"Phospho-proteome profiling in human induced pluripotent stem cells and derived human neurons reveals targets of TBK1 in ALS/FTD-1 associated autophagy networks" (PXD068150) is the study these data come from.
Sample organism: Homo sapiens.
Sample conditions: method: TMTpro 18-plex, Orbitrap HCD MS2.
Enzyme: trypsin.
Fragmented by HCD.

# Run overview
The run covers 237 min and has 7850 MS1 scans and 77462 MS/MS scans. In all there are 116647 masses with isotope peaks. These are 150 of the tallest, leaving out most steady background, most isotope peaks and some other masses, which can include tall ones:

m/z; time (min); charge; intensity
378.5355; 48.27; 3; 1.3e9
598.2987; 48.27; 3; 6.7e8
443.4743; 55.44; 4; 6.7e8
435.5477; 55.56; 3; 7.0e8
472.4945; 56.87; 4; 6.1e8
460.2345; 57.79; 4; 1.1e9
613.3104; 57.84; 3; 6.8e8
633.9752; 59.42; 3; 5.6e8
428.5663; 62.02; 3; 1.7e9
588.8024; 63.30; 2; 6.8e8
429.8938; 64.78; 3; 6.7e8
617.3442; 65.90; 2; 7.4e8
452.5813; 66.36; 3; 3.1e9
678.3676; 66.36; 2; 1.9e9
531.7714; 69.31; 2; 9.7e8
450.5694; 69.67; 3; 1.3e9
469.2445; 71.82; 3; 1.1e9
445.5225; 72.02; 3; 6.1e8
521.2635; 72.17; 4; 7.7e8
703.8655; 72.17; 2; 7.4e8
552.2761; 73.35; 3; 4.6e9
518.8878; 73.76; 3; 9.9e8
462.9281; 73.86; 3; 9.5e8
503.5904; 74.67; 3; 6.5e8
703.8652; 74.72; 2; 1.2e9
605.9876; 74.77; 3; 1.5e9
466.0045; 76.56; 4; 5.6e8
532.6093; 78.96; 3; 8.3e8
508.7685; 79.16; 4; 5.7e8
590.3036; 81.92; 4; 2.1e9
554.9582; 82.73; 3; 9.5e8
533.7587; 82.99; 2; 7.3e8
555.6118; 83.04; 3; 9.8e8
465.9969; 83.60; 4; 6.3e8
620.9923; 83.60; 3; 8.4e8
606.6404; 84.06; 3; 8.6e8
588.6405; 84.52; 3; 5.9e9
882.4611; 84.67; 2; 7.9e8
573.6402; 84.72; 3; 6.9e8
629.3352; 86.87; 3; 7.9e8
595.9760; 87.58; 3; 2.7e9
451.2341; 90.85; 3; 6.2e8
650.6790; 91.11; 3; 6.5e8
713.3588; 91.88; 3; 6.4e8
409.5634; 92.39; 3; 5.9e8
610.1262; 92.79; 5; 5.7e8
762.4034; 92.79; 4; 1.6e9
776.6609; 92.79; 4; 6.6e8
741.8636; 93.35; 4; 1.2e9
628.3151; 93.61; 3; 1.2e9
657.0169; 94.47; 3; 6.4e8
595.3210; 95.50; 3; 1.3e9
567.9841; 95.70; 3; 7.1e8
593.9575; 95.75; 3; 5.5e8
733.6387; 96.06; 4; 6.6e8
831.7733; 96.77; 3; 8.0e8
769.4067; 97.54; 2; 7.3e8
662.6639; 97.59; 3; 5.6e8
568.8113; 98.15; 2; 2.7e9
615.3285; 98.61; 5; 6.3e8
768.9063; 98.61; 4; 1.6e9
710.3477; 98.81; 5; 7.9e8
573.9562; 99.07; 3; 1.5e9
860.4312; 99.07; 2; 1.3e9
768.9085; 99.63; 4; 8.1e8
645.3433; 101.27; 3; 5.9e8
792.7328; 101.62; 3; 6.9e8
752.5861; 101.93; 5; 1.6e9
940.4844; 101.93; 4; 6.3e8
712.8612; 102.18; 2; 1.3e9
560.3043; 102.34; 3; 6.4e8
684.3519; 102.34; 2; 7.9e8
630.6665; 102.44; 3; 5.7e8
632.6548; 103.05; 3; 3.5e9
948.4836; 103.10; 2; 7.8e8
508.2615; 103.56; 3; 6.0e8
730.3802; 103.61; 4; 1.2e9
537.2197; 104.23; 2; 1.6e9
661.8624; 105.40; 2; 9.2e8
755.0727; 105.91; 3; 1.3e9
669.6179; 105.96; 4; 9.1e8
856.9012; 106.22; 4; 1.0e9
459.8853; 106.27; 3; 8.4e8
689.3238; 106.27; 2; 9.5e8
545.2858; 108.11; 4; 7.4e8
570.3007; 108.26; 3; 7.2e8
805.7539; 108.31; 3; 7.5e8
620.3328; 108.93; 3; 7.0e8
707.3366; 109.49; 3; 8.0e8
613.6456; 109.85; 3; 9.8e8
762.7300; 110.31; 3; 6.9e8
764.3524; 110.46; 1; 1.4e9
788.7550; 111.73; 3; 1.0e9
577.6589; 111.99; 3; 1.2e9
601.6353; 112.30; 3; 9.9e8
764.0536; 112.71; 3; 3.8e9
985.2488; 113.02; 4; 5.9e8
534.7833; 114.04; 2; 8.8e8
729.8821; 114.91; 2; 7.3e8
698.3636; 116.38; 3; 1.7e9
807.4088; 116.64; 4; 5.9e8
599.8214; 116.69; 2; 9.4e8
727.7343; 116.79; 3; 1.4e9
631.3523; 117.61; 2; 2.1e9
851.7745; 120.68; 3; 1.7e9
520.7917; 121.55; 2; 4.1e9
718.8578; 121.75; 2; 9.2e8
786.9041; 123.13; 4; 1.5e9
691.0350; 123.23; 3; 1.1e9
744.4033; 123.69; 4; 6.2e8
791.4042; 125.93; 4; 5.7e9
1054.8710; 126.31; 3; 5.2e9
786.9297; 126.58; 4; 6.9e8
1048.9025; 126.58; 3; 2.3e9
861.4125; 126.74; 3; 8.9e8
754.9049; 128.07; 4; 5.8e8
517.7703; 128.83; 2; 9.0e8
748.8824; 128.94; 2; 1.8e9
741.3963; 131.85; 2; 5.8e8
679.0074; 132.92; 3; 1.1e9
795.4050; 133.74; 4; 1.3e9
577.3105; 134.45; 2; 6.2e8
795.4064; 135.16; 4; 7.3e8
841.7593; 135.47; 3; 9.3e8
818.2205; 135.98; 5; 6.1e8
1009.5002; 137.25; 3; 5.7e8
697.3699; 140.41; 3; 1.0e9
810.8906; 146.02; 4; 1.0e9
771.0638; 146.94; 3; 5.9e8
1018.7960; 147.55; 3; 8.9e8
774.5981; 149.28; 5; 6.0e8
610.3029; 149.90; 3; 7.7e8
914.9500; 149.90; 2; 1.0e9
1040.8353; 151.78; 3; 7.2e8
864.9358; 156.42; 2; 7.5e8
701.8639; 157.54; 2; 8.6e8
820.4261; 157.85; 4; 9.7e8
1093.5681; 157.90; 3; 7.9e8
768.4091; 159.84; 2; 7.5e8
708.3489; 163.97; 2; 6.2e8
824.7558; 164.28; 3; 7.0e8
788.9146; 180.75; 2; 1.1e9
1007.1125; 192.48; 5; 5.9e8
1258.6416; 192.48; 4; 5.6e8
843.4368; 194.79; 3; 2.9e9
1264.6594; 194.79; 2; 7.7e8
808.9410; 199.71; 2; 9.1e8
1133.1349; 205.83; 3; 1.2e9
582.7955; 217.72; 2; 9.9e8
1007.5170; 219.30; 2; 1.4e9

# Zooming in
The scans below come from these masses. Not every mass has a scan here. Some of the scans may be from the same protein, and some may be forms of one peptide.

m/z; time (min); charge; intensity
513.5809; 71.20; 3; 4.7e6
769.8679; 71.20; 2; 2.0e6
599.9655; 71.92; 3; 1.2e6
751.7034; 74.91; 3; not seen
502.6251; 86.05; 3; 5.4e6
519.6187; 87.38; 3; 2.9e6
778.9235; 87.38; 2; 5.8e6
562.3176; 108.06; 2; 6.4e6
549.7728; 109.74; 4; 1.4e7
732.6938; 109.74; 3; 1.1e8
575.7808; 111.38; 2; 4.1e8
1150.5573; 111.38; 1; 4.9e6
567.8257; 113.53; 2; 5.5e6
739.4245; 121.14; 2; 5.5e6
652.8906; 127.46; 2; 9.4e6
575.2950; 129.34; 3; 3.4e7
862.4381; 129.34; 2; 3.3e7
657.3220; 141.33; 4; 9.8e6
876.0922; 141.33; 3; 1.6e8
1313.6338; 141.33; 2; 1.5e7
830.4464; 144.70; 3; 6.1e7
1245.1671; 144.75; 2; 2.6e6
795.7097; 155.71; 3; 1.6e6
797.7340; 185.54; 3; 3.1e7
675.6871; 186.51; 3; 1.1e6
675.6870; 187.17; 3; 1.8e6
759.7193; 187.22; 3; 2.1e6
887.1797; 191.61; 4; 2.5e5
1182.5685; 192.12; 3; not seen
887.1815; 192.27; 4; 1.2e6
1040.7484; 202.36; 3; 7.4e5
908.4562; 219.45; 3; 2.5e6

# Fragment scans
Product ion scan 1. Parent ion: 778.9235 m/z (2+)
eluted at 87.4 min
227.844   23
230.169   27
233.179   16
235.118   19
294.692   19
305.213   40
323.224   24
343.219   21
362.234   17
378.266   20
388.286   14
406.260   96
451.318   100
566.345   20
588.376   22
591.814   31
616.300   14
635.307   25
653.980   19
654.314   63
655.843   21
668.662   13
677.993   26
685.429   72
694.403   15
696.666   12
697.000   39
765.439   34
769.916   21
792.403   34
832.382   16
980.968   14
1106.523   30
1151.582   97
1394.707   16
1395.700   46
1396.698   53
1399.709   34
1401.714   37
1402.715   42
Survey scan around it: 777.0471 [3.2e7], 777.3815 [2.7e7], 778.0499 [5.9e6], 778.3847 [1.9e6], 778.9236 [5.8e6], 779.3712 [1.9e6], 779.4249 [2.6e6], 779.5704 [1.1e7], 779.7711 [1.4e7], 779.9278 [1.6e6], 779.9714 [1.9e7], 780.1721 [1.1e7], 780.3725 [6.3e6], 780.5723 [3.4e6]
Candidate: [+304.2071]-TPSSDAQDK[+304.2071]
Conf.: confident
Peak identities: 451.32 is y1, 566.35 is y2, 694.40 is y3, 765.44 is y4, 1151.58 is y8, 406.26 is b1, 792.40 is b5, 1106.52 is b8, 378.27 is a1, 769.92 is prec-18^2, 305.21 is whole tag

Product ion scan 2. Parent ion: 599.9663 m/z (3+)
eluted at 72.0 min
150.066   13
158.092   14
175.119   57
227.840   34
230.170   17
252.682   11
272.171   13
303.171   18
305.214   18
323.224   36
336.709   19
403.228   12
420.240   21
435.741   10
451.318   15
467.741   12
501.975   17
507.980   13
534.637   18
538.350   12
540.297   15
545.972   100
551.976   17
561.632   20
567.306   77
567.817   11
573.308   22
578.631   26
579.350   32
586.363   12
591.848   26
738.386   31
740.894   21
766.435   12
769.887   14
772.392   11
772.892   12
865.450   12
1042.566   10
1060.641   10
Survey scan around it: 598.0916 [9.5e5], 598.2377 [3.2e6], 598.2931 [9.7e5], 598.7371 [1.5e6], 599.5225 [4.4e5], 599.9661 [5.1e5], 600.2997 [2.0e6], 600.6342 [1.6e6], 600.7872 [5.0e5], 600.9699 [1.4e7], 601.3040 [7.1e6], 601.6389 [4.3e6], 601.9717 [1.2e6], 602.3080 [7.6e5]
Candidate: [+304.2071]-RAAS[+79.9663]M[+15.9949]DNNSK[+304.2071]
Conf.: fairly confident
Peak identities: 451.32 is y1, 538.35 is y2, 766.44 is y4, 586.36 is b3-17, 336.71 is b4-98^2, 467.74 is b6-98^2, 567.31 is prec-98^3, 578.63 is prec-64^3, 305.21 is whole tag

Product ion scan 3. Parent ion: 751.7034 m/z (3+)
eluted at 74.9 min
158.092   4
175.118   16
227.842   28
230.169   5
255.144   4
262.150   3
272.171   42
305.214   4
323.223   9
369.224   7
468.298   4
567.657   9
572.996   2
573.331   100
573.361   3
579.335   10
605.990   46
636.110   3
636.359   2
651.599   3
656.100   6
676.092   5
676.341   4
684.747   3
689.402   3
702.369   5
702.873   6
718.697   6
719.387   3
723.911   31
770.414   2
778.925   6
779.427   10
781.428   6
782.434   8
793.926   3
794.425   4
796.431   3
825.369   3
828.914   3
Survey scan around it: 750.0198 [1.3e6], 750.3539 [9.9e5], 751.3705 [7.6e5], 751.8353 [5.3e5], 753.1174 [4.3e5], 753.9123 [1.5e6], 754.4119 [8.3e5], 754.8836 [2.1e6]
Candidate: no reliable match

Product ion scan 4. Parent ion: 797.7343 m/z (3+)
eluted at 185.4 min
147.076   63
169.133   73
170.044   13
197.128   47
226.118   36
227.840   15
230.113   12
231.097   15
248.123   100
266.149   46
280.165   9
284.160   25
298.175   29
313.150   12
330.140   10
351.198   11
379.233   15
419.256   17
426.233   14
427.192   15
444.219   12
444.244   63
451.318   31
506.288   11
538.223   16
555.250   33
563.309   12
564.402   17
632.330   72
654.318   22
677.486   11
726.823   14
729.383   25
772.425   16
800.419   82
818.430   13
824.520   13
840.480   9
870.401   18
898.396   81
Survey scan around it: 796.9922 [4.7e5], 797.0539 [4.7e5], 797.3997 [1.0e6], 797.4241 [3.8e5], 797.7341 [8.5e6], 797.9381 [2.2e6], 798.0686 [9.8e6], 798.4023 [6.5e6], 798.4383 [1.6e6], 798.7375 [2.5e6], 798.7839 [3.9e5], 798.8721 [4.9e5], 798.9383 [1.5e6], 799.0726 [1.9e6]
Candidate: [+304.2071]-NSGS[+79.9663]PAPQSNQVPVSLPVTQ
Conf.: confident
Peak identities: 147.08 is y1, 248.12 is y2, 444.24 is y4, 840.48 is y8, 419.26 is b1, 506.29 is b2, 563.31 is b3, 898.40 is b6, 230.11 is y2-18, 231.10 is y2-17, 426.23 is y4-18, 632.33 is b4-98, 729.38 is b5-98, 800.42 is b6-98, 870.40 is a6, 169.13 is VP-28 internal, 197.13 is VP internal, 226.12 is PQ internal, 266.15 is PAP internal, 280.17 is SLP-18 internal, 284.16 is PVS internal, 298.18 is SLP internal, 313.15 is PQS internal, 330.14 is QSN internal, 427.19 is PQSN internal, 555.25 is PQSNQ internal, 654.32 is PQSNQV internal

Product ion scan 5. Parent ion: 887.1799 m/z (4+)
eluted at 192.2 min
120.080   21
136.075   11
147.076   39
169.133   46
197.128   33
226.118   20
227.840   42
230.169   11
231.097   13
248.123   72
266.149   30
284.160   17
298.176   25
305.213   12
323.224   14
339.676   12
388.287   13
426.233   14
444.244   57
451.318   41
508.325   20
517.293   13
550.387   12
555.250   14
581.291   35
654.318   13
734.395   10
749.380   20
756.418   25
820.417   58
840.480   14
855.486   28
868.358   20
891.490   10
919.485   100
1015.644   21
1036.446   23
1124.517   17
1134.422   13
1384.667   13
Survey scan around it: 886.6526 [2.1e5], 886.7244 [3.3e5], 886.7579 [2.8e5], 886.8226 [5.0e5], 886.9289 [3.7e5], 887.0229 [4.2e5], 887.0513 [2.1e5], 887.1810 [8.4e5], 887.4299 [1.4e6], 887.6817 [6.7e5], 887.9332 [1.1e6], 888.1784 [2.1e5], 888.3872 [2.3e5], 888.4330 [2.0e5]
Compared with scan 4, the neutral mass is about 1154.51 Da heavier. Recurring here: that scan's y1, y2, y4 and y8.
Candidate: [+304.2071]-M[+15.9949]EPAAVPPQAM[+15.9949]NSGS[+79.9663]PAPQSNQVPVSLPVTQ
Conf.: tentative
Competing matches: [+304.2071]-M[+15.9949]EPAAVPPQAM[+15.9949]NSGSPAPQS[+79.9663]NQVPVSLPVTQ, doubtful; [+304.2071]-M[+15.9949]EPAAVPPQAM[+15.9949]NS[+79.9663]GSPAPQSNQVPVSLPVTQ, doubtful
Peak identities (top candidate): 147.08 is y1, 248.12 is y2, 444.24 is y4, 840.48 is y8, 581.29 is b2, 749.38 is b4, 820.42 is b5, 919.49 is b6, 231.10 is y2-17, 426.23 is y4-18, 517.29 is b2-64, 756.42 is b5-64, 855.49 is b6-64, 891.49 is a6, 169.13 is VP-28 internal, 197.13 is VP internal, 226.12 is PQ internal, 266.15 is PAP internal, 284.16 is PVS internal, 298.18 is SLP internal, 555.25 is PQSNQ internal, 654.32 is PQSNQV internal, 305.21 is whole tag

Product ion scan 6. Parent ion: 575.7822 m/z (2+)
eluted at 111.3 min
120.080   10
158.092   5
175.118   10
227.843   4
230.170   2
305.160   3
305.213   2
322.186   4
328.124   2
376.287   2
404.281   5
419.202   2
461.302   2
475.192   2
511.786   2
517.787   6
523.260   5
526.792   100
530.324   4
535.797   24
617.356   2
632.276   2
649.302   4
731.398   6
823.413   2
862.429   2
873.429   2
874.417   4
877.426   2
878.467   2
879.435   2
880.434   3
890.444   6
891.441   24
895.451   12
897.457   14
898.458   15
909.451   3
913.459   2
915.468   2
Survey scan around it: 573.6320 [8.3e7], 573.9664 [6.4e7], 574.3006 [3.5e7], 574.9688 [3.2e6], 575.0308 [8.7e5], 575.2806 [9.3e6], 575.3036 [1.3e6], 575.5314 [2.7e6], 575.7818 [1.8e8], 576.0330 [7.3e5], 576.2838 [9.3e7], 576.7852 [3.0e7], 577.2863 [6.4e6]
Candidate: [+304.2071]-VGS[+79.9663]SNFR
Conf.: confident
Peak identities: 175.12 is y1, 322.19 is y2, 523.26 is y4, 404.28 is b1, 461.30 is b2, 158.09 is y1-17, 305.16 is y2-17, 419.20 is y3-17, 649.30 is y6-98, 530.32 is b3-98, 617.36 is b4-98, 731.40 is b5-98, 878.47 is b6-98, 376.29 is a1, 526.79 is prec-98^2, 120.08 is imm(F), 305.21 is whole tag

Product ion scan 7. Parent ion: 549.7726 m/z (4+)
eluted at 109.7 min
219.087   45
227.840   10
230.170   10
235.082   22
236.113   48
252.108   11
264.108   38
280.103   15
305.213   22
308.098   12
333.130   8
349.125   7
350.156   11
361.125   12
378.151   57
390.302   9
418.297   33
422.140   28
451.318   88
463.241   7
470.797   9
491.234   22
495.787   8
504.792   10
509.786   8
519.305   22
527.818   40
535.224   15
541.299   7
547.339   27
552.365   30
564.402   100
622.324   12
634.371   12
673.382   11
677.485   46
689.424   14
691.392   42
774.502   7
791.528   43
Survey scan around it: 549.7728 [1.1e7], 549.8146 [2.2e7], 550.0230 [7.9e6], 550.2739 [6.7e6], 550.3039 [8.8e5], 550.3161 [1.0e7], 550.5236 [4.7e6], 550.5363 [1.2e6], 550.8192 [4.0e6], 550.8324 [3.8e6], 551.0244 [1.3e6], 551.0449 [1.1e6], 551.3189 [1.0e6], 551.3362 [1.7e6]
Candidate: [+304.2071]-LESGM[+15.9949]QNM[+15.9949]S[+79.9663]IHTK[+304.2071]
Conf.: confident
Peak identities: 451.32 is y1, 552.37 is y2, 689.42 is y3, 418.30 is b1, 547.34 is b2, 634.37 is b3, 691.39 is b4, 509.79 is y6-98^2, 673.38 is b4-18, 390.30 is a1, 305.21 is whole tag

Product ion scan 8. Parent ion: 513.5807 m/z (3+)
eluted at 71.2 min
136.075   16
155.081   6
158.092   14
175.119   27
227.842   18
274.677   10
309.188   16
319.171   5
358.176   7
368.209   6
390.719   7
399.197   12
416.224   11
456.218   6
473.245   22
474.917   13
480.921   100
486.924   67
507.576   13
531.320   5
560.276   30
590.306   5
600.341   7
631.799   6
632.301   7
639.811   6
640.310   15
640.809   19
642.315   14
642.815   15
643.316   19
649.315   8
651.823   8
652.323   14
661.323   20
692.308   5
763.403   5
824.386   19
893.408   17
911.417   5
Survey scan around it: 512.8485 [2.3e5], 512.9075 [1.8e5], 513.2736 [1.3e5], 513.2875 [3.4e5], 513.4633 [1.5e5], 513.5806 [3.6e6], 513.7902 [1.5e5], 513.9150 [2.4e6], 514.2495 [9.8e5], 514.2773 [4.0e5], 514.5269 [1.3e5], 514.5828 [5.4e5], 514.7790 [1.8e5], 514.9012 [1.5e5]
Candidate: [+304.2071]-SRS[+79.9663]YTSGPGSR
Conf.: confident
Peak identities: 175.12 is y1, 319.17 is y3, 416.22 is y4, 473.25 is y5, 560.28 is y6, 661.32 is y7, 824.39 is y8, 274.68 is b2^2, 358.18 is b3^2, 158.09 is y1-17, 399.20 is y4-17, 456.22 is y5-17, 643.32 is y7-18, 893.41 is y9-98, 531.32 is b2-17, 309.19 is b3-98^2, 390.72 is b4-98^2, 590.31 is b9-98^2, 480.92 is prec-98^3, 507.58 is prec-18^3, 155.08 is GP internal, 136.08 is imm(Y)

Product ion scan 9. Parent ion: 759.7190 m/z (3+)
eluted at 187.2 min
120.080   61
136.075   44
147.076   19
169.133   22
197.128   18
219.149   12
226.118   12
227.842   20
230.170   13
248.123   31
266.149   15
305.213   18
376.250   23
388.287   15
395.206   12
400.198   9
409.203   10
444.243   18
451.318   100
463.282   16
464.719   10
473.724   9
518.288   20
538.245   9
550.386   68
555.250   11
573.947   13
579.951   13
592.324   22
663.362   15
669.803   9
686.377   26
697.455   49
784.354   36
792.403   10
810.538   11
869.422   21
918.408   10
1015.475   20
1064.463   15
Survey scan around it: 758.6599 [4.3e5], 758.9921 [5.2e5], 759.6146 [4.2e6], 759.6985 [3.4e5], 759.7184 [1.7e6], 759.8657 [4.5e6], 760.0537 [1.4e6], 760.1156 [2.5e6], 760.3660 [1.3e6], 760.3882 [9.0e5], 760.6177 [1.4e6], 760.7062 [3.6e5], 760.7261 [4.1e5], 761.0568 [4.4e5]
Relative to scan 4, the neutral mass is about 114.05 Da lighter. Shared peaks include that scan's y1, y2 and y4. Moved by the same mass: that scan's b6 to 784.35 (b5 here).
Candidate: [+304.2071]-SGS[+79.9663]PAPQSNQVPVSLPVTQ
Conf.: fairly confident
Peak identities: 147.08 is y1, 248.12 is y2, 444.24 is y4, 784.35 is b5, 518.29 is b3-98, 686.38 is b5-98, 305.21 is whole tag

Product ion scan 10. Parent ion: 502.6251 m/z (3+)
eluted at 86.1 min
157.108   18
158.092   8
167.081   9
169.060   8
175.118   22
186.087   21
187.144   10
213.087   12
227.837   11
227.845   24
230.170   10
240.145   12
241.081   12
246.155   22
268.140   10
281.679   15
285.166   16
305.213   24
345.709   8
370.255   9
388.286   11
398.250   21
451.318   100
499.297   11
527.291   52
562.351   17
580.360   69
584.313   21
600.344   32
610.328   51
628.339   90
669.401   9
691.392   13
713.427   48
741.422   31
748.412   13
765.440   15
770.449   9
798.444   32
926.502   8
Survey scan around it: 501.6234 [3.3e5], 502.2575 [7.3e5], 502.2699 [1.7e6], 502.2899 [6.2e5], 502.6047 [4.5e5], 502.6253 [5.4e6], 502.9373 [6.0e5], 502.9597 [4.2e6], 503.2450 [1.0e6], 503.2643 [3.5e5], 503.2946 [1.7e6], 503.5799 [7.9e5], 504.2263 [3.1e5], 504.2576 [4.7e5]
Candidate: RQLETLGQEK[+304.2071]
Conf.: confident
Peak identities: 451.32 is y1, 580.36 is y2, 765.44 is y4, 285.17 is b2, 398.25 is b3, 527.29 is b4, 628.34 is b5, 741.42 is b6, 798.44 is b7, 926.50 is b8, 562.35 is y2-18, 281.68 is y2-18^2, 691.39 is y3-17, 345.71 is y3-18^2, 748.41 is y4-17, 268.14 is b2-17, 610.33 is b5-18, 370.26 is a3, 499.30 is a4, 600.34 is a5, 713.43 is a6, 770.45 is a7, 158.09 is GQ-28 internal, 186.09 is GQ internal, 305.21 is whole tag

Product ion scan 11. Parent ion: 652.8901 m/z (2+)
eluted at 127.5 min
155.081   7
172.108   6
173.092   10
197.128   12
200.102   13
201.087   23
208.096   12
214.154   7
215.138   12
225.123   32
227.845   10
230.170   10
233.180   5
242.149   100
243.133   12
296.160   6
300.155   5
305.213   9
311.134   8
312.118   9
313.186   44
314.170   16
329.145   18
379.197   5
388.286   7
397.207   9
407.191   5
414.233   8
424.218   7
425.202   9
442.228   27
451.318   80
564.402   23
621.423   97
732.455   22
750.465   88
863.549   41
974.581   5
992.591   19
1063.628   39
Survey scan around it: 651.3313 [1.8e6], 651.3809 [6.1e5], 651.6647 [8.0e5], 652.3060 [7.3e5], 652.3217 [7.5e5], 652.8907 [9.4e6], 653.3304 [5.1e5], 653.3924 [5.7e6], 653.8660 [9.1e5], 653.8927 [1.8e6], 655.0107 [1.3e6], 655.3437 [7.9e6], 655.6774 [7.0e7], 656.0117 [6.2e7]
Candidate: LQAEIEGLK[+304.2071]
Conf.: confident
Peak identities: 451.32 is y1, 564.40 is y2, 621.42 is y3, 750.47 is y4, 863.55 is y5, 992.59 is y6, 1063.63 is y7, 242.15 is b2, 313.19 is b3, 442.23 is b4, 732.46 is y4-18, 974.58 is y6-18, 225.12 is b2-17, 296.16 is b3-17, 424.22 is b4-18, 425.20 is b4-17, 214.15 is a2, 414.23 is a4, 172.11 is QA-28 internal, 173.09 is AE-28 internal, 200.10 is QA internal, 201.09 is AE internal, 215.14 is EI-28 internal, 243.13 is EI internal, 300.16 is IEG internal, 311.13 is QAE-18 internal, 314.17 is AEI internal, 329.15 is QAE internal, 305.21 is whole tag

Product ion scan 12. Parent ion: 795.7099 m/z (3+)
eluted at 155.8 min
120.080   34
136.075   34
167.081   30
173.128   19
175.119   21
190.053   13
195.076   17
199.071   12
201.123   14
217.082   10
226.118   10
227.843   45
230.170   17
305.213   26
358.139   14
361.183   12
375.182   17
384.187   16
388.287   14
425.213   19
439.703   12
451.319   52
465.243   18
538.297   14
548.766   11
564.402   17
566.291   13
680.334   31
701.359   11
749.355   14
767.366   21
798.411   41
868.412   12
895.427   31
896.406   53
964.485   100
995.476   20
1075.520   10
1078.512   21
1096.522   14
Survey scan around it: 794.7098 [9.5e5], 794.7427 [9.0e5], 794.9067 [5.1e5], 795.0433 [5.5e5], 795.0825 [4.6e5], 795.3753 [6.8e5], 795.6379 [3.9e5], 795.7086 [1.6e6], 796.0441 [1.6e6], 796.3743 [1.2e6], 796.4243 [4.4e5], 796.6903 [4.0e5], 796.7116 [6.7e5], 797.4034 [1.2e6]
Candidate: [+304.2071]-C[+57.0215]TNSEVTVQPS[+79.9663]PYLSYR
Conf.: confident
Peak identities: 175.12 is y1, 425.21 is y3, 538.30 is y4, 701.36 is y5, 798.41 is y6, 465.24 is b1, 566.29 is b2, 680.33 is b3, 767.37 is b4, 896.41 is b5, 995.48 is b6, 1096.52 is b7, 964.49 is y8-98, 749.36 is b4-18, 1078.51 is b7-18, 868.41 is a5, 173.13 is VT-28 internal, 199.07 is SE-18 internal, 201.12 is VT internal, 217.08 is SE internal, 226.12 is QP internal, 136.08 is imm(Y), 305.21 is whole tag

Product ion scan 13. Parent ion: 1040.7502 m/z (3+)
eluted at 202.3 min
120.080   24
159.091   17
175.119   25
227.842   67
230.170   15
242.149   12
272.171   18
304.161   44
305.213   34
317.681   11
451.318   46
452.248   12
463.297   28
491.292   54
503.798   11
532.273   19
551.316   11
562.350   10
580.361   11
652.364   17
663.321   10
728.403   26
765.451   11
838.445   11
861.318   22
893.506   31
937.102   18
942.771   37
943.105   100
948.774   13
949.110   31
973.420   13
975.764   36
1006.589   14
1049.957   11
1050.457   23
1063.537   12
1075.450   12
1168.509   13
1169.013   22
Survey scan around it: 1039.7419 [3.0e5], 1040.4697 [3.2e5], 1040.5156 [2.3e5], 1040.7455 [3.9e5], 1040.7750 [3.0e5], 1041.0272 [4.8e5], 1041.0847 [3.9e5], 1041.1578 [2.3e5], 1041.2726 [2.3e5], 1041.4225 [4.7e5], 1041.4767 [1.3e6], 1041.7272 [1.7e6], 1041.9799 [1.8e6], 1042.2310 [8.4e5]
Candidate: [+304.2071]-WPAS[+79.9663]PGS[+79.9663]HS[+79.9663]NDDFDNWSTFRPR
Conf.: leaning
Peak identities: 175.12 is y1, 272.17 is y2, 1063.54 is y8, 532.27 is y8^2, 663.32 is y10^2, 491.29 is b1, 728.40 is b4-98, 463.30 is a1, 120.08 is imm(F), 159.09 is imm(W), 305.21 is whole tag

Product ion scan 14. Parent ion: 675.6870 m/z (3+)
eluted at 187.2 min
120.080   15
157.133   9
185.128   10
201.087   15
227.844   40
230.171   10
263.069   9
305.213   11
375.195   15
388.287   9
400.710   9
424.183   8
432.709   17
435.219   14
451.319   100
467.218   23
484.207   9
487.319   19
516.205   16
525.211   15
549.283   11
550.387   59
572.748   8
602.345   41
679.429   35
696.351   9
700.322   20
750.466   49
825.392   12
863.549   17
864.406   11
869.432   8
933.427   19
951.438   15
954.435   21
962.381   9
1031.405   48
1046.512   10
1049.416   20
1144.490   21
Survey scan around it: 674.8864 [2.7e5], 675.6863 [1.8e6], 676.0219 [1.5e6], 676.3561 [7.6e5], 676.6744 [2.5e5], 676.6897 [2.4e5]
Candidate: [+304.2071]-S[+79.9663]LDM[+15.9949]DSIIAEVK[+304.2071]
Conf.: confident
Peak identities: 451.32 is y1, 550.39 is y2, 679.43 is y3, 750.47 is y4, 863.55 is y5, 700.32 is b3, 962.38 is b5, 1049.42 is b6, 487.32 is b2-98, 602.35 is b3-98, 864.41 is b5-98, 951.44 is b6-98, 1031.41 is b6-18, 1144.49 is b7-18, 157.13 is IA-28 internal, 185.13 is IA internal, 201.09 is AE internal, 263.07 is DM[+15.9949] internal, 305.21 is whole tag

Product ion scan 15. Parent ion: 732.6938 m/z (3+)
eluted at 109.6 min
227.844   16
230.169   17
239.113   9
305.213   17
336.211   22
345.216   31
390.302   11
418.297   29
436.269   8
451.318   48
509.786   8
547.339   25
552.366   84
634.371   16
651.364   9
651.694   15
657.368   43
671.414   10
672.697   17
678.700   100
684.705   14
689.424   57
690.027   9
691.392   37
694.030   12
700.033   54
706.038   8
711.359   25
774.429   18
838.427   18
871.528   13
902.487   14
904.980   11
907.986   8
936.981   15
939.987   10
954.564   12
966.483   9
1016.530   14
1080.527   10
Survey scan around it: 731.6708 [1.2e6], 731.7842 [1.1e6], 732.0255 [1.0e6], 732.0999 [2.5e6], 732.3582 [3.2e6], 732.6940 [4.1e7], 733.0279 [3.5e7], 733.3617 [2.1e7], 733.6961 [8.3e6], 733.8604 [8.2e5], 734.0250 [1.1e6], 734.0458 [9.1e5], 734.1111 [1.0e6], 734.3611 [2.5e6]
Same neutral mass as scan 7, in a different charge state and at about the same time. Shared peaks include scan 7's b1, b2, b3, b4, y1, y2 and y3.
Candidate: [+304.2071]-LESGM[+15.9949]QNM[+15.9949]S[+79.9663]IHTK[+304.2071]
Conf.: confident
Peak identities: 451.32 is y1, 552.37 is y2, 689.42 is y3, 345.22 is y3^2, 418.30 is b1, 547.34 is b2, 634.37 is b3, 691.39 is b4, 838.43 is b5, 966.48 is b6, 1080.53 is b7, 671.41 is y3-18, 336.21 is y3-18^2, 871.53 is y5-98, 436.27 is y5-98^2, 509.79 is y6-98^2, 774.43 is b5-64, 902.49 is b6-64, 1016.53 is b7-64, 390.30 is a1, 700.03 is prec-98^3, 711.36 is prec-64^3, 239.11 is HT internal, 305.21 is whole tag

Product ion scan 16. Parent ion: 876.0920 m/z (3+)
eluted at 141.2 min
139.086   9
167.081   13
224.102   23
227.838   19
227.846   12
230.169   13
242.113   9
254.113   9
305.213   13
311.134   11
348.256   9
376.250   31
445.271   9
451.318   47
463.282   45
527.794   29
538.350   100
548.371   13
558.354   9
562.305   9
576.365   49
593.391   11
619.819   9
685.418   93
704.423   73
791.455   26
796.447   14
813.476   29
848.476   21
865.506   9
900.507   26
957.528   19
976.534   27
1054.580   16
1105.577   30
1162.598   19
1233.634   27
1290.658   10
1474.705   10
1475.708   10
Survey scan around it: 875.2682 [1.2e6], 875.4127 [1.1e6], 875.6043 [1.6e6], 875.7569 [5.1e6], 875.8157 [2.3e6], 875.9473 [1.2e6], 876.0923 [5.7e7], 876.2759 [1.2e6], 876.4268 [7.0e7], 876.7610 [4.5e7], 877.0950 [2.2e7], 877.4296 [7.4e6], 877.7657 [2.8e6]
Candidate: [+304.2071]-ASLQSGQEGAGDS[+79.9663]PGSQFSK[+304.2071]
Conf.: confident
Peak identities: 451.32 is y1, 538.35 is y2, 685.42 is y3, 813.48 is y4, 900.51 is y5, 957.53 is y6, 1054.58 is y7, 527.79 is y7^2, 376.25 is b1, 463.28 is b2, 576.37 is b3, 704.42 is b4, 791.46 is b5, 848.48 is b6, 976.53 is b7, 1105.58 is b8, 1162.60 is b9, 1233.63 is b10, 1290.66 is b11, 796.45 is y4-17, 562.31 is y8-98^2, 619.82 is y9-98^2, 445.27 is b2-18, 558.35 is b3-18, 1474.71 is b13-98, 348.26 is a1, 548.37 is a3, 224.10 is PGS-18 internal, 242.11 is PGS internal, 305.21 is whole tag, 1475.71 is b13-98+i

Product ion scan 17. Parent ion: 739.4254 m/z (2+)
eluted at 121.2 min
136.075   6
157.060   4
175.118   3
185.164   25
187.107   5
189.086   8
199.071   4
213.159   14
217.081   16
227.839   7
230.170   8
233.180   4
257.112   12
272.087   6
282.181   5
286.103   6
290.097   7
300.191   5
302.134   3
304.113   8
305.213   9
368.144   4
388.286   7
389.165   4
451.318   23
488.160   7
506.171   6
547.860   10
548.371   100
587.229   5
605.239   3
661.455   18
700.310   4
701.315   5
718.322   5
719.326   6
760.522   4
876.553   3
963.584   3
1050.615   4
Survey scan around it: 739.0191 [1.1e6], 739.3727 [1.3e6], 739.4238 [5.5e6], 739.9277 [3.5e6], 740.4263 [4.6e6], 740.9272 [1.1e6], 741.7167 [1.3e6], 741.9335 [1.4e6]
Candidate: LVSESSDVLPK[+304.2071]
Conf.: confident
Peak identities: 451.32 is y1, 548.37 is y2, 661.46 is y3, 760.52 is y4, 213.16 is b2, 300.19 is b3, 718.32 is b7, 282.18 is b3-18, 700.31 is b7-18, 185.16 is a2, 187.11 is VS internal, 189.09 is SE-28 internal, 199.07 is SE-18 internal, 217.08 is SE internal, 272.09 is SSD-18 internal, 286.10 is SES-18 internal, 290.10 is SSD internal, 302.13 is SDV internal, 304.11 is SES internal, 389.17 is SSDV internal, 305.21 is whole tag

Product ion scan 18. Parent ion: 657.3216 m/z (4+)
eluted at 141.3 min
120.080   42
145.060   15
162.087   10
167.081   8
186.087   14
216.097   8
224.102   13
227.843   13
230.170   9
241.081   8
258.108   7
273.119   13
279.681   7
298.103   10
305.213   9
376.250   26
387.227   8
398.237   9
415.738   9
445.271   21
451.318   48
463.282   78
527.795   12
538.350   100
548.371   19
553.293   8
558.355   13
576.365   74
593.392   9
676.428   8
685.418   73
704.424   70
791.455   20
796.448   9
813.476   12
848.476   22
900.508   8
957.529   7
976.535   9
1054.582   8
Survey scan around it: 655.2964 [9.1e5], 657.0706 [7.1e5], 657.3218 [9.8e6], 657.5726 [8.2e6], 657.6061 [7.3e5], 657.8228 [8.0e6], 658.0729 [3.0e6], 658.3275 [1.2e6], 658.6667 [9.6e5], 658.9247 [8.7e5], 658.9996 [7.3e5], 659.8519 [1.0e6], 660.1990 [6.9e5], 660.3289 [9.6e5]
Same neutral mass as scan 16, at another charge and at about the same time. Recurring here: that scan's y1, y2, y3, y4, y5, y6, y7 and y7^2.
Candidate: [+304.2071]-ASLQSGQEGAGDS[+79.9663]PGSQFSK[+304.2071]
Conf.: confident
Peak identities: 451.32 is y1, 538.35 is y2, 685.42 is y3, 813.48 is y4, 900.51 is y5, 957.53 is y6, 1054.58 is y7, 527.80 is y7^2, 376.25 is b1, 463.28 is b2, 576.37 is b3, 704.42 is b4, 791.46 is b5, 848.48 is b6, 976.54 is b7, 796.45 is y4-17, 398.24 is y4-18^2, 445.27 is b2-18, 558.36 is b3-18, 548.37 is a3, 676.43 is a4, 145.06 is SG internal, 186.09 is GQ internal, 216.10 is QS internal, 258.11 is QE internal, 273.12 is QSG internal, 120.08 is imm(F), 305.21 is whole tag

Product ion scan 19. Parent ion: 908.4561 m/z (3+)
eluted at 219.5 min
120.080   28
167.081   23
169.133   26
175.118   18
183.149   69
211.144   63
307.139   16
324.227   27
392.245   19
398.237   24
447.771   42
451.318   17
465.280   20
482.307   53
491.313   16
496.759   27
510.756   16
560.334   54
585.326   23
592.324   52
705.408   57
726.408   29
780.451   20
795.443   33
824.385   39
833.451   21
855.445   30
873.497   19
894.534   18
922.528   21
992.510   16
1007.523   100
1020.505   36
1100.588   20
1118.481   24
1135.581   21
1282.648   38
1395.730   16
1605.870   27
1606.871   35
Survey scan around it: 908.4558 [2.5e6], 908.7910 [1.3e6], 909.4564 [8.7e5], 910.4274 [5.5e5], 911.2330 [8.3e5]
Candidate: [+304.2071]-SVS[+79.9663]PS[+79.9663]PVPLLFQPDQNAPPIR
Conf.: confident
Peak identities: 175.12 is y1, 482.31 is y4, 795.44 is y7, 1007.52 is y9, 1135.58 is y10, 1282.65 is y11, 1395.73 is y12, 1605.87 is y14, 392.25 is b1, 491.31 is b2, 1118.48 is b7, 465.28 is y4-17, 560.33 is b3-98, 824.39 is b5-98, 1020.51 is b7-98, 183.15 is PL-28 internal, 211.14 is PL internal, 324.23 is PLL internal, 120.08 is imm(F), 1606.87 is y14+i

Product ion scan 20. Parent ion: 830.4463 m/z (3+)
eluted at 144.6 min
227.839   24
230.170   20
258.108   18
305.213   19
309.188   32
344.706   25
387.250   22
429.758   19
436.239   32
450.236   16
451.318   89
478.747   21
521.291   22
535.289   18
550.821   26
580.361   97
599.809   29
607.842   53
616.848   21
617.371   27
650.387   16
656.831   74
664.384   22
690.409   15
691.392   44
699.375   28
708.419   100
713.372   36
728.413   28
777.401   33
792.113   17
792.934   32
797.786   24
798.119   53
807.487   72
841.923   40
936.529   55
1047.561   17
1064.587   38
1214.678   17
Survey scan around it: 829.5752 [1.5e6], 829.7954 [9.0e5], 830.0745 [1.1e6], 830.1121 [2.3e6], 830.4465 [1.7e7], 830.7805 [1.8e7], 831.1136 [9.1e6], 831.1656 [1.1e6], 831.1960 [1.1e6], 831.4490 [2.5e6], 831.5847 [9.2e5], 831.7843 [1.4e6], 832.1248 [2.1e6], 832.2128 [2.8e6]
Candidate: [+304.2071]-RSS[+79.9663]AIGIENIQEVQEK[+304.2071]
Conf.: tentative
Competing matches: [+304.2071]-RS[+79.9663]SAIGIENIQEVQEK[+304.2071], tentative
Peak identities (top candidate): 451.32 is y1, 580.36 is y2, 708.42 is y3, 807.49 is y4, 936.53 is y5, 1064.59 is y6, 450.24 is b5^2, 478.75 is b6^2, 535.29 is b7^2, 599.81 is b8^2, 656.83 is b9^2, 713.37 is b10^2, 777.40 is b11^2, 841.92 is b12^2, 690.41 is y3-18, 691.39 is y3-17, 1047.56 is y6-17, 617.37 is b3-98, 309.19 is b3-98^2, 344.71 is b4-98^2, 429.76 is b6-98^2, 550.82 is b8-98^2, 1214.68 is b9-98, 607.84 is b9-98^2, 664.38 is b10-98^2, 728.41 is b11-98^2, 792.93 is b12-98^2, 797.79 is prec-98^3, 258.11 is QE internal, 305.21 is whole tag, 798.12 is prec-98^3+i

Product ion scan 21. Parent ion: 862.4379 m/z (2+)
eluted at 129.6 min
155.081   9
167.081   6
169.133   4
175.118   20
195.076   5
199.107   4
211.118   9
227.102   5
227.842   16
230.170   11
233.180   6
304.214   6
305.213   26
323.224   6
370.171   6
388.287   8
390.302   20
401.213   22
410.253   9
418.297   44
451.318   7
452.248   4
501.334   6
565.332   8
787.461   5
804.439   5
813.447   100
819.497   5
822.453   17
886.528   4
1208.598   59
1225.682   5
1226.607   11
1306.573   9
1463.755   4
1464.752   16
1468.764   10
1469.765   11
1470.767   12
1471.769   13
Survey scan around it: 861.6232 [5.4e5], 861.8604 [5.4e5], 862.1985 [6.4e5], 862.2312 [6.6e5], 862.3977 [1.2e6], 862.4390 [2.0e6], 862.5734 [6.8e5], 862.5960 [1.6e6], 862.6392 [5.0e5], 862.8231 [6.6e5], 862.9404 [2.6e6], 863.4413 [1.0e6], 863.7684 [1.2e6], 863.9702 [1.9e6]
Candidate: [+304.2071]-LPGSGAVQAAS[+79.9663]PER
Conf.: fairly confident
Peak identities: 175.12 is y1, 401.21 is y3, 1306.57 is y13, 418.30 is b1, 787.46 is b6, 886.53 is b7, 1208.60 is y13-98, 1225.68 is b11-98, 390.30 is a1, 813.45 is prec-98^2, 155.08 is PG internal, 199.11 is PE-28 internal, 227.10 is PE internal, 370.17 is PGSGA internal, 305.21 is whole tag

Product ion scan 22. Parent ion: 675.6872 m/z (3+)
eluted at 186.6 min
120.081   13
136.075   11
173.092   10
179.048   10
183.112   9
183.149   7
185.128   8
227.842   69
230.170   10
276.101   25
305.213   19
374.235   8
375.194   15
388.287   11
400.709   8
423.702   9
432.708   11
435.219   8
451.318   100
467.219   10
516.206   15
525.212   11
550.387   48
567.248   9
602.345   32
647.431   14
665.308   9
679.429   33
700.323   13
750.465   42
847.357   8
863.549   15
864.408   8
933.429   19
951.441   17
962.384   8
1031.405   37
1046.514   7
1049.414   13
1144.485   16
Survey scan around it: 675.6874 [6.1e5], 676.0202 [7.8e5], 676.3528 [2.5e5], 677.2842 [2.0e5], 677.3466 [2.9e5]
Same precursor as scan 14. Shared peaks include that scan's b3, b5, b6, y1, y2, y3, y4 and y5.
Candidate: [+304.2071]-S[+79.9663]LDM[+15.9949]DSIIAEVK[+304.2071]
Conf.: confident
Peak identities: 451.32 is y1, 550.39 is y2, 679.43 is y3, 750.47 is y4, 863.55 is y5, 700.32 is b3, 847.36 is b4, 962.38 is b5, 1049.41 is b6, 602.35 is b3-98, 864.41 is b5-98, 951.44 is b6-98, 1031.41 is b6-18, 1144.49 is b7-18, 185.13 is IA internal, 305.21 is whole tag

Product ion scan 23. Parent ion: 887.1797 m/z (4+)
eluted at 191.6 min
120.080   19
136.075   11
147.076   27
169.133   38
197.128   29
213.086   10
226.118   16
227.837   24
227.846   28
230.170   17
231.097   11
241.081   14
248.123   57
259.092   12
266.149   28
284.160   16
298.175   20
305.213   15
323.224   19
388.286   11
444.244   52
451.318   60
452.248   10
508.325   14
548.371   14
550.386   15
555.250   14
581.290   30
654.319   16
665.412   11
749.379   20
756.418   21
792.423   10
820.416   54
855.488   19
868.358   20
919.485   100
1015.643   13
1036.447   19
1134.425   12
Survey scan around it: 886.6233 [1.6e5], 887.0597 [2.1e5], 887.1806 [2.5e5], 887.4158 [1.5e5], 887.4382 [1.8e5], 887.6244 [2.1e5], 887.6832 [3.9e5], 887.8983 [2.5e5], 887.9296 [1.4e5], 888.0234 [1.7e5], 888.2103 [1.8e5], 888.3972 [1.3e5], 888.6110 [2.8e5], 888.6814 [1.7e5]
Candidate: [+304.2071]-M[+15.9949]EPAAVPPQAM[+15.9949]NSGS[+79.9663]PAPQSNQVPVSLPVTQ
Conf.: tentative
Competing matches: [+304.2071]-M[+15.9949]EPAAVPPQAM[+15.9949]NSGSPAPQSNQVPVS[+79.9663]LPVTQ, doubtful; [+304.2071]-M[+15.9949]EPAAVPPQAM[+15.9949]NSGSPAPQS[+79.9663]NQVPVSLPVTQ, doubtful; [+304.2071]-M[+15.9949]EPAAVPPQAM[+15.9949]NS[+79.9663]GSPAPQSNQVPVSLPVTQ, doubtful
Peak identities (top candidate): 147.08 is y1, 248.12 is y2, 444.24 is y4, 452.25 is b1, 581.29 is b2, 749.38 is b4, 820.42 is b5, 919.49 is b6, 231.10 is y2-17, 756.42 is b5-64, 855.49 is b6-64, 792.42 is a5, 266.15 is PAP internal, 284.16 is PVS internal, 298.18 is SLP internal, 555.25 is PQSNQ internal, 654.32 is PQSNQV internal, 305.21 is whole tag

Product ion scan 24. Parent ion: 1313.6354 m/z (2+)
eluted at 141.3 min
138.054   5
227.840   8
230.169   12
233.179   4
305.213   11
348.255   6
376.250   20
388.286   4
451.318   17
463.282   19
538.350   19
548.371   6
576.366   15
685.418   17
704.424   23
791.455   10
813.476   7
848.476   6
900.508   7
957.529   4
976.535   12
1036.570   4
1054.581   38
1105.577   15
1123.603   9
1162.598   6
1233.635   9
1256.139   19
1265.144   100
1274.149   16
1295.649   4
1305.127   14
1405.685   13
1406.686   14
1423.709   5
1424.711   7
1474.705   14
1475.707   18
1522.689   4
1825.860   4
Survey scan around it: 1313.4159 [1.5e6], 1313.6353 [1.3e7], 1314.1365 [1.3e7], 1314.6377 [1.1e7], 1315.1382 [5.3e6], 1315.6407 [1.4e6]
Same neutral mass as scan 18, at another charge and at about the same time. The peaks in common include that scan's b7, y1, y2, y3, y4, y5, y6 and y7.
Candidate: [+304.2071]-ASLQSGQEGAGDS[+79.9663]PGSQFSK[+304.2071]
Conf.: confident
Peak identities: 451.32 is y1, 538.35 is y2, 685.42 is y3, 813.48 is y4, 900.51 is y5, 957.53 is y6, 1054.58 is y7, 376.25 is b1, 463.28 is b2, 576.37 is b3, 704.42 is b4, 791.46 is b5, 848.48 is b6, 976.54 is b7, 1105.58 is b8, 1162.60 is b9, 1233.64 is b10, 1405.69 is b12, 1036.57 is y7-18, 1123.60 is y8-98, 1295.65 is y10-98, 1423.71 is y12-98, 1474.71 is b13-98, 348.26 is a1, 548.37 is a3, 1305.13 is prec-17^2, 305.21 is whole tag, 1406.69 is b12+i, 1424.71 is y12-98+i, 1475.71 is b13-98+i

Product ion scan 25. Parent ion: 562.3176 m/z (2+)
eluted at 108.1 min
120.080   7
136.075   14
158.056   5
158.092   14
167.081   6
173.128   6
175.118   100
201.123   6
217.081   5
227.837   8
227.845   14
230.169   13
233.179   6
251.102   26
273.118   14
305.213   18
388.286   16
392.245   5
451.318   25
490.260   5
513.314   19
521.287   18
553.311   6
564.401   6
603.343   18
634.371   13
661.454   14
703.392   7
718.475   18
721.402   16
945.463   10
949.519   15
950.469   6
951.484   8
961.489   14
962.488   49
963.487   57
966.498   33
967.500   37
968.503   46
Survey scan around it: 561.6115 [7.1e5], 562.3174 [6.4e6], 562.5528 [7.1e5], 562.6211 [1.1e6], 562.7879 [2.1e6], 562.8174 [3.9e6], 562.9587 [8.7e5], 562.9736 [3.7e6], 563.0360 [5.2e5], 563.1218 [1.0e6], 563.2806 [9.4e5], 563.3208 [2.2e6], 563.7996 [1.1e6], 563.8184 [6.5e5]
Candidate: [+304.2071]-SELSLDR
Conf.: confident
Peak identities: 175.12 is y1, 490.26 is y4, 603.34 is y5, 392.25 is b1, 521.29 is b2, 634.37 is b3, 721.40 is b4, 949.52 is b6, 158.09 is y1-17, 273.12 is y2-17, 703.39 is b4-18, 553.31 is prec-18^2, 305.21 is whole tag

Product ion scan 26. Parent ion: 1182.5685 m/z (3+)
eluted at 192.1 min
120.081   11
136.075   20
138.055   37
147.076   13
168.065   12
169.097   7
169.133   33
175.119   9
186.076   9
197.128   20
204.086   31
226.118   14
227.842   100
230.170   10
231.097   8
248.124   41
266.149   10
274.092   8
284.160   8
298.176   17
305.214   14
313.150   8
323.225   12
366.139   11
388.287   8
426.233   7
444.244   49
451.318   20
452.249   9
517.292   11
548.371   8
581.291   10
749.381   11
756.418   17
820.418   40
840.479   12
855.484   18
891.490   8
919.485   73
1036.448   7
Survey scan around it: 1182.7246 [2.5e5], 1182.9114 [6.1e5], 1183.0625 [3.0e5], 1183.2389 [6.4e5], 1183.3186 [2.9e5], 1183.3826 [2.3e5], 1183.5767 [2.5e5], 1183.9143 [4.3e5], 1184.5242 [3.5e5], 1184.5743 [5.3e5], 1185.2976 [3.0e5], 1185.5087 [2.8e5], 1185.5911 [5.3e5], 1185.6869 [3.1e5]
Against scan 4, this peptide measures about 1154.50 Da heavier. Recurring here: scan 4's y1, y2, y4 and y8.
Candidate: [+304.2071]-M[+15.9949]EPAAVPPQAM[+15.9949]NSGS[+79.9663]PAPQSNQVPVSLPVTQ
Conf.: tentative
Competing matches: [+304.2071]-M[+15.9949]EPAAVPPQAM[+15.9949]NSGSPAPQS[+79.9663]NQVPVSLPVTQ, doubtful; [+304.2071]-M[+15.9949]EPAAVPPQAM[+15.9949]NS[+79.9663]GSPAPQSNQVPVSLPVTQ, doubtful
Peak identities (top candidate): 147.08 is y1, 248.12 is y2, 444.24 is y4, 840.48 is y8, 452.25 is b1, 581.29 is b2, 749.38 is b4, 820.42 is b5, 919.49 is b6, 231.10 is y2-17, 426.23 is y4-18, 517.29 is b2-64, 756.42 is b5-64, 855.48 is b6-64, 891.49 is a6, 266.15 is PAP internal, 284.16 is PVS internal, 298.18 is SLP internal, 313.15 is PQS internal, 305.21 is whole tag

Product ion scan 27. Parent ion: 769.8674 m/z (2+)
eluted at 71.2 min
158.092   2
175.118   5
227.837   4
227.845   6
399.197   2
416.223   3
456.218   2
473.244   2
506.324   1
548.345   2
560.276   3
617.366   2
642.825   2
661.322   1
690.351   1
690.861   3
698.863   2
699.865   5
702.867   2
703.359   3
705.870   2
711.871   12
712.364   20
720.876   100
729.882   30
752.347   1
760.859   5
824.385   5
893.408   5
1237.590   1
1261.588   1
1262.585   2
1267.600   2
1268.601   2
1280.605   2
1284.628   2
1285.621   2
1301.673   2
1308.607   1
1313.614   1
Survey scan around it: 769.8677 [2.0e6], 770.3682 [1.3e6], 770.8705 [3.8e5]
The same neutral mass as scan 8, in a different charge state and at about the same time. The peaks in common include scan 8's y1, y4, y5, y6, y7 and y8.
Candidate: [+304.2071]-SRS[+79.9663]YTSGPGSR
Conf.: confident
Peak identities: 175.12 is y1, 416.22 is y4, 473.24 is y5, 560.28 is y6, 661.32 is y7, 824.39 is y8, 548.35 is b2, 158.09 is y1-17, 399.20 is y4-17, 456.22 is y5-17, 893.41 is y9-98, 617.37 is b3-98, 720.88 is prec-98^2, 760.86 is prec-18^2

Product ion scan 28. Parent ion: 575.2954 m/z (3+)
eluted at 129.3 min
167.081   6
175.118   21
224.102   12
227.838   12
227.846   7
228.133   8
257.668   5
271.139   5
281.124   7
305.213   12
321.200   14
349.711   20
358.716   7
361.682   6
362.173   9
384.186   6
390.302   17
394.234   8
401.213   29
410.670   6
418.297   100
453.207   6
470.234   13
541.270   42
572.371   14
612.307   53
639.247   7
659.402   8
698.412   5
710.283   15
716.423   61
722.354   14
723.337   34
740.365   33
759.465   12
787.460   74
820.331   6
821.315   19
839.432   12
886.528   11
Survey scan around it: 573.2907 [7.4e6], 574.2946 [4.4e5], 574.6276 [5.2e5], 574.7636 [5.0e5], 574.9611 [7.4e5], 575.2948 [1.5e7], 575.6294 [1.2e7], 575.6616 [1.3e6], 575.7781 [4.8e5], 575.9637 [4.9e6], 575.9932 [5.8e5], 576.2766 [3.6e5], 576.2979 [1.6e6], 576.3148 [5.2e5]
The same neutral mass as scan 21, at another charge and at about the same time. Recurring here: that scan's b1, b6, b7, y1 and y3.
Candidate: [+304.2071]-LPGSGAVQAAS[+79.9663]PER
Conf.: confident
Peak identities: 175.12 is y1, 401.21 is y3, 639.25 is y5, 710.28 is y6, 418.30 is b1, 572.37 is b3, 659.40 is b4, 716.42 is b5, 787.46 is b6, 886.53 is b7, 384.19 is y3-17, 470.23 is y4-98, 541.27 is y5-98, 271.14 is y5-98^2, 612.31 is y6-98, 740.37 is y7-98, 820.33 is y7-18, 821.32 is y7-17, 410.67 is y7-18^2, 839.43 is y8-98, 698.41 is b5-18, 390.30 is a1, 759.47 is a6, 228.13 is VQ internal, 305.21 is whole tag

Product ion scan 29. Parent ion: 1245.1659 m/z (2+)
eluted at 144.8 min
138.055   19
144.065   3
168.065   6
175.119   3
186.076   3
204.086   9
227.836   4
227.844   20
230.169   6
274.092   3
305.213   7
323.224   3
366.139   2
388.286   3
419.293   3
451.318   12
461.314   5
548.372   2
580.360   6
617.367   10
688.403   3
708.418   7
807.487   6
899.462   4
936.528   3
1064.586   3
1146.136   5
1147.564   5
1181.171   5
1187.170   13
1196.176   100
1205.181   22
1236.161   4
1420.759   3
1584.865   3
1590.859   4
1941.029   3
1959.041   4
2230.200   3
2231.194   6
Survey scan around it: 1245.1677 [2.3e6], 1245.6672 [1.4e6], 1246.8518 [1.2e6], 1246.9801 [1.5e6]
Candidate: [+304.2071]-RSS[+79.9663]AIGIENIQEVQEK[+304.2071]
Conf.: tentative
Competing matches: [+304.2071]-RS[+79.9663]SAIGIENIQEVQEK[+304.2071], tentative
Peak identities (top candidate): 451.32 is y1, 580.36 is y2, 708.42 is y3, 807.49 is y4, 936.53 is y5, 1064.59 is y6, 1420.76 is y9, 1590.86 is y11, 461.31 is b1, 899.46 is b5, 617.37 is b3-98, 688.40 is b4-98, 1584.87 is b12-98, 1941.03 is b15-98, 1196.18 is prec-98^2, 1236.16 is prec-18^2, 305.21 is whole tag

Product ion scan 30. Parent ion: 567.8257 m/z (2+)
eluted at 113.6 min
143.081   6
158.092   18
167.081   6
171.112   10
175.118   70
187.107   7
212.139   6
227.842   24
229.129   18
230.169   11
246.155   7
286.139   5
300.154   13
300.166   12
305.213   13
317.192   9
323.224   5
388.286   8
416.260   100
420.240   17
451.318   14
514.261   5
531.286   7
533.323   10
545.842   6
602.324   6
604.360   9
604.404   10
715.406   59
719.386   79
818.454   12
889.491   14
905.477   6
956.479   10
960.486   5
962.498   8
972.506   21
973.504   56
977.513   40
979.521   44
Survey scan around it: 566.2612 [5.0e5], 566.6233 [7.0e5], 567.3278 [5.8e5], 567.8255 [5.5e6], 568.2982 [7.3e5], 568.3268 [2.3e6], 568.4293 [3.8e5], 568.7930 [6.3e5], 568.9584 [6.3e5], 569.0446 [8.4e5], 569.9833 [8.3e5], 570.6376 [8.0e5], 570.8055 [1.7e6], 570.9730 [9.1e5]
Candidate: [+304.2071]-DLADVAAR
Conf.: confident
Peak identities: 175.12 is y1, 246.16 is y2, 317.19 is y3, 416.26 is y4, 531.29 is y5, 602.32 is y6, 715.41 is y7, 420.24 is b1, 533.32 is b2, 604.36 is b3, 719.39 is b4, 818.45 is b5, 889.49 is b6, 158.09 is y1-17, 229.13 is y2-17, 300.17 is y3-17, 514.26 is y5-17, 143.08 is AA internal, 171.11 is VA internal, 286.14 is ADV internal, 300.15 is LAD internal, 305.21 is whole tag

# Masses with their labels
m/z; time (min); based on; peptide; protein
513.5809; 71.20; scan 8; [+304.2071]-SRS[+79.9663]YTSGPGSR; KRT8 (or a close relative)
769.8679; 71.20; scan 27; [+304.2071]-SRS[+79.9663]YTSGPGSR; KRT8 (or a close relative)
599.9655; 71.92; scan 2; [+304.2071]-RAAS[+79.9663]M[+15.9949]DNNSK[+304.2071]; FOXO1
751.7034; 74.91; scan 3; not assigned; -
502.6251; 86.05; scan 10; RQLETLGQEK[+304.2071]; KRT8 (or a close relative)
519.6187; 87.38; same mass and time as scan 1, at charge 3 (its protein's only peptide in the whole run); [+304.2071]-TPSSDAQDK[+304.2071]; TSNAX (rests on one peptide)
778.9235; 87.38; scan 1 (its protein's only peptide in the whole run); [+304.2071]-TPSSDAQDK[+304.2071]; TSNAX (rests on one peptide)
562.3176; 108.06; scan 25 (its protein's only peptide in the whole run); [+304.2071]-SELSLDR; POLR1A (rests on one peptide)
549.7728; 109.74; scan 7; [+304.2071]-LESGM[+15.9949]QNM[+15.9949]S[+79.9663]IHTK[+304.2071]; KRT8 (or a close relative)
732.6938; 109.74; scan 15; [+304.2071]-LESGM[+15.9949]QNM[+15.9949]S[+79.9663]IHTK[+304.2071]; KRT8 (or a close relative)
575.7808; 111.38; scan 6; [+304.2071]-VGS[+79.9663]SNFR; KRT8 (or a close relative)
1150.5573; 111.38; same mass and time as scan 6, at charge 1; [+304.2071]-VGS[+79.9663]SNFR; KRT8 (or a close relative)
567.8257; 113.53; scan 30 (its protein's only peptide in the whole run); [+304.2071]-DLADVAAR; MRI1 (rests on one peptide)
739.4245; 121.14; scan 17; LVSESSDVLPK[+304.2071]; KRT8 (or a close relative)
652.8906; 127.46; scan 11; LQAEIEGLK[+304.2071]; KRT8 (or a close relative)
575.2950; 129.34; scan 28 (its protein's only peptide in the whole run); [+304.2071]-LPGSGAVQAAS[+79.9663]PER; YRDC (rests on one peptide)
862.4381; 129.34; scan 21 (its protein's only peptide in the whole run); [+304.2071]-LPGSGAVQAAS[+79.9663]PER; YRDC (rests on one peptide)
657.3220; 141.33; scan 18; [+304.2071]-ASLQSGQEGAGDS[+79.9663]PGSQFSK[+304.2071]; FOXO1
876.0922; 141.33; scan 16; [+304.2071]-ASLQSGQEGAGDS[+79.9663]PGSQFSK[+304.2071]; FOXO1
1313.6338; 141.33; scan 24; [+304.2071]-ASLQSGQEGAGDS[+79.9663]PGSQFSK[+304.2071]; FOXO1
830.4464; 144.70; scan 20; [+304.2071]-RSS[+79.9663]AIGIENIQEVQEK[+304.2071] (site uncertain); RAP1GAP
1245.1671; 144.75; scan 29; [+304.2071]-RSS[+79.9663]AIGIENIQEVQEK[+304.2071] (site uncertain); RAP1GAP
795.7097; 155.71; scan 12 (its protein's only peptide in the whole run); [+304.2071]-C[+57.0215]TNSEVTVQPS[+79.9663]PYLSYR; CDC123 (rests on one peptide)
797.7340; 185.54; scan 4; [+304.2071]-NSGS[+79.9663]PAPQSNQVPVSLPVTQ; MED23
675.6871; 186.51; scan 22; [+304.2071]-S[+79.9663]LDM[+15.9949]DSIIAEVK[+304.2071]; KRT8 (or a close relative)
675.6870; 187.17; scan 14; [+304.2071]-S[+79.9663]LDM[+15.9949]DSIIAEVK[+304.2071]; KRT8 (or a close relative)
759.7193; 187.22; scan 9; [+304.2071]-SGS[+79.9663]PAPQSNQVPVSLPVTQ; MED23
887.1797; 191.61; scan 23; [+304.2071]-M[+15.9949]EPAAVPPQAM[+15.9949]NSGS[+79.9663]PAPQSNQVPVSLPVTQ (site uncertain); MED23
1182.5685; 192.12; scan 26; [+304.2071]-M[+15.9949]EPAAVPPQAM[+15.9949]NSGS[+79.9663]PAPQSNQVPVSLPVTQ (site uncertain); MED23
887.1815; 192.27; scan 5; [+304.2071]-M[+15.9949]EPAAVPPQAM[+15.9949]NSGS[+79.9663]PAPQSNQVPVSLPVTQ (site uncertain); MED23
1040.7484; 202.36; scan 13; [+304.2071]-WPAS[+79.9663]PGS[+79.9663]HS[+79.9663]NDDFDNWSTFRPR (uncertain); FOXO1, if the peptide is right
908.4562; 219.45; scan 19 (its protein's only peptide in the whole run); [+304.2071]-SVS[+79.9663]PS[+79.9663]PVPLLFQPDQNAPPIR; KIF23 (or a close relative) (rests on one peptide)

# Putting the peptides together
- Scans 2, 16, 18 and 24: 2 peptides of Forkhead box protein O1 (FOXO1, Q12778). These scans cover residues 253-262 and 275-294 of its 655 residues. Scan 13 may belong here too.
- Scans 4, 5, 9, 23 and 26: 3 peptides of Mediator of RNA polymerase II transcription subunit 23 (MED23, Q9ULK4). These scans cover residues 1338-1368 of its 1368 residues.
- Scans 6, 7, 8, 10, 11, 14, 15, 17, 22 and 27: 7 peptides of Keratin, type II cytoskeletal 8 (KRT8, P05787). These scans cover residues 22-32, 41-47, 149-158, 253-264, 317-325, 402-414 and 473-483 of its 483 residues.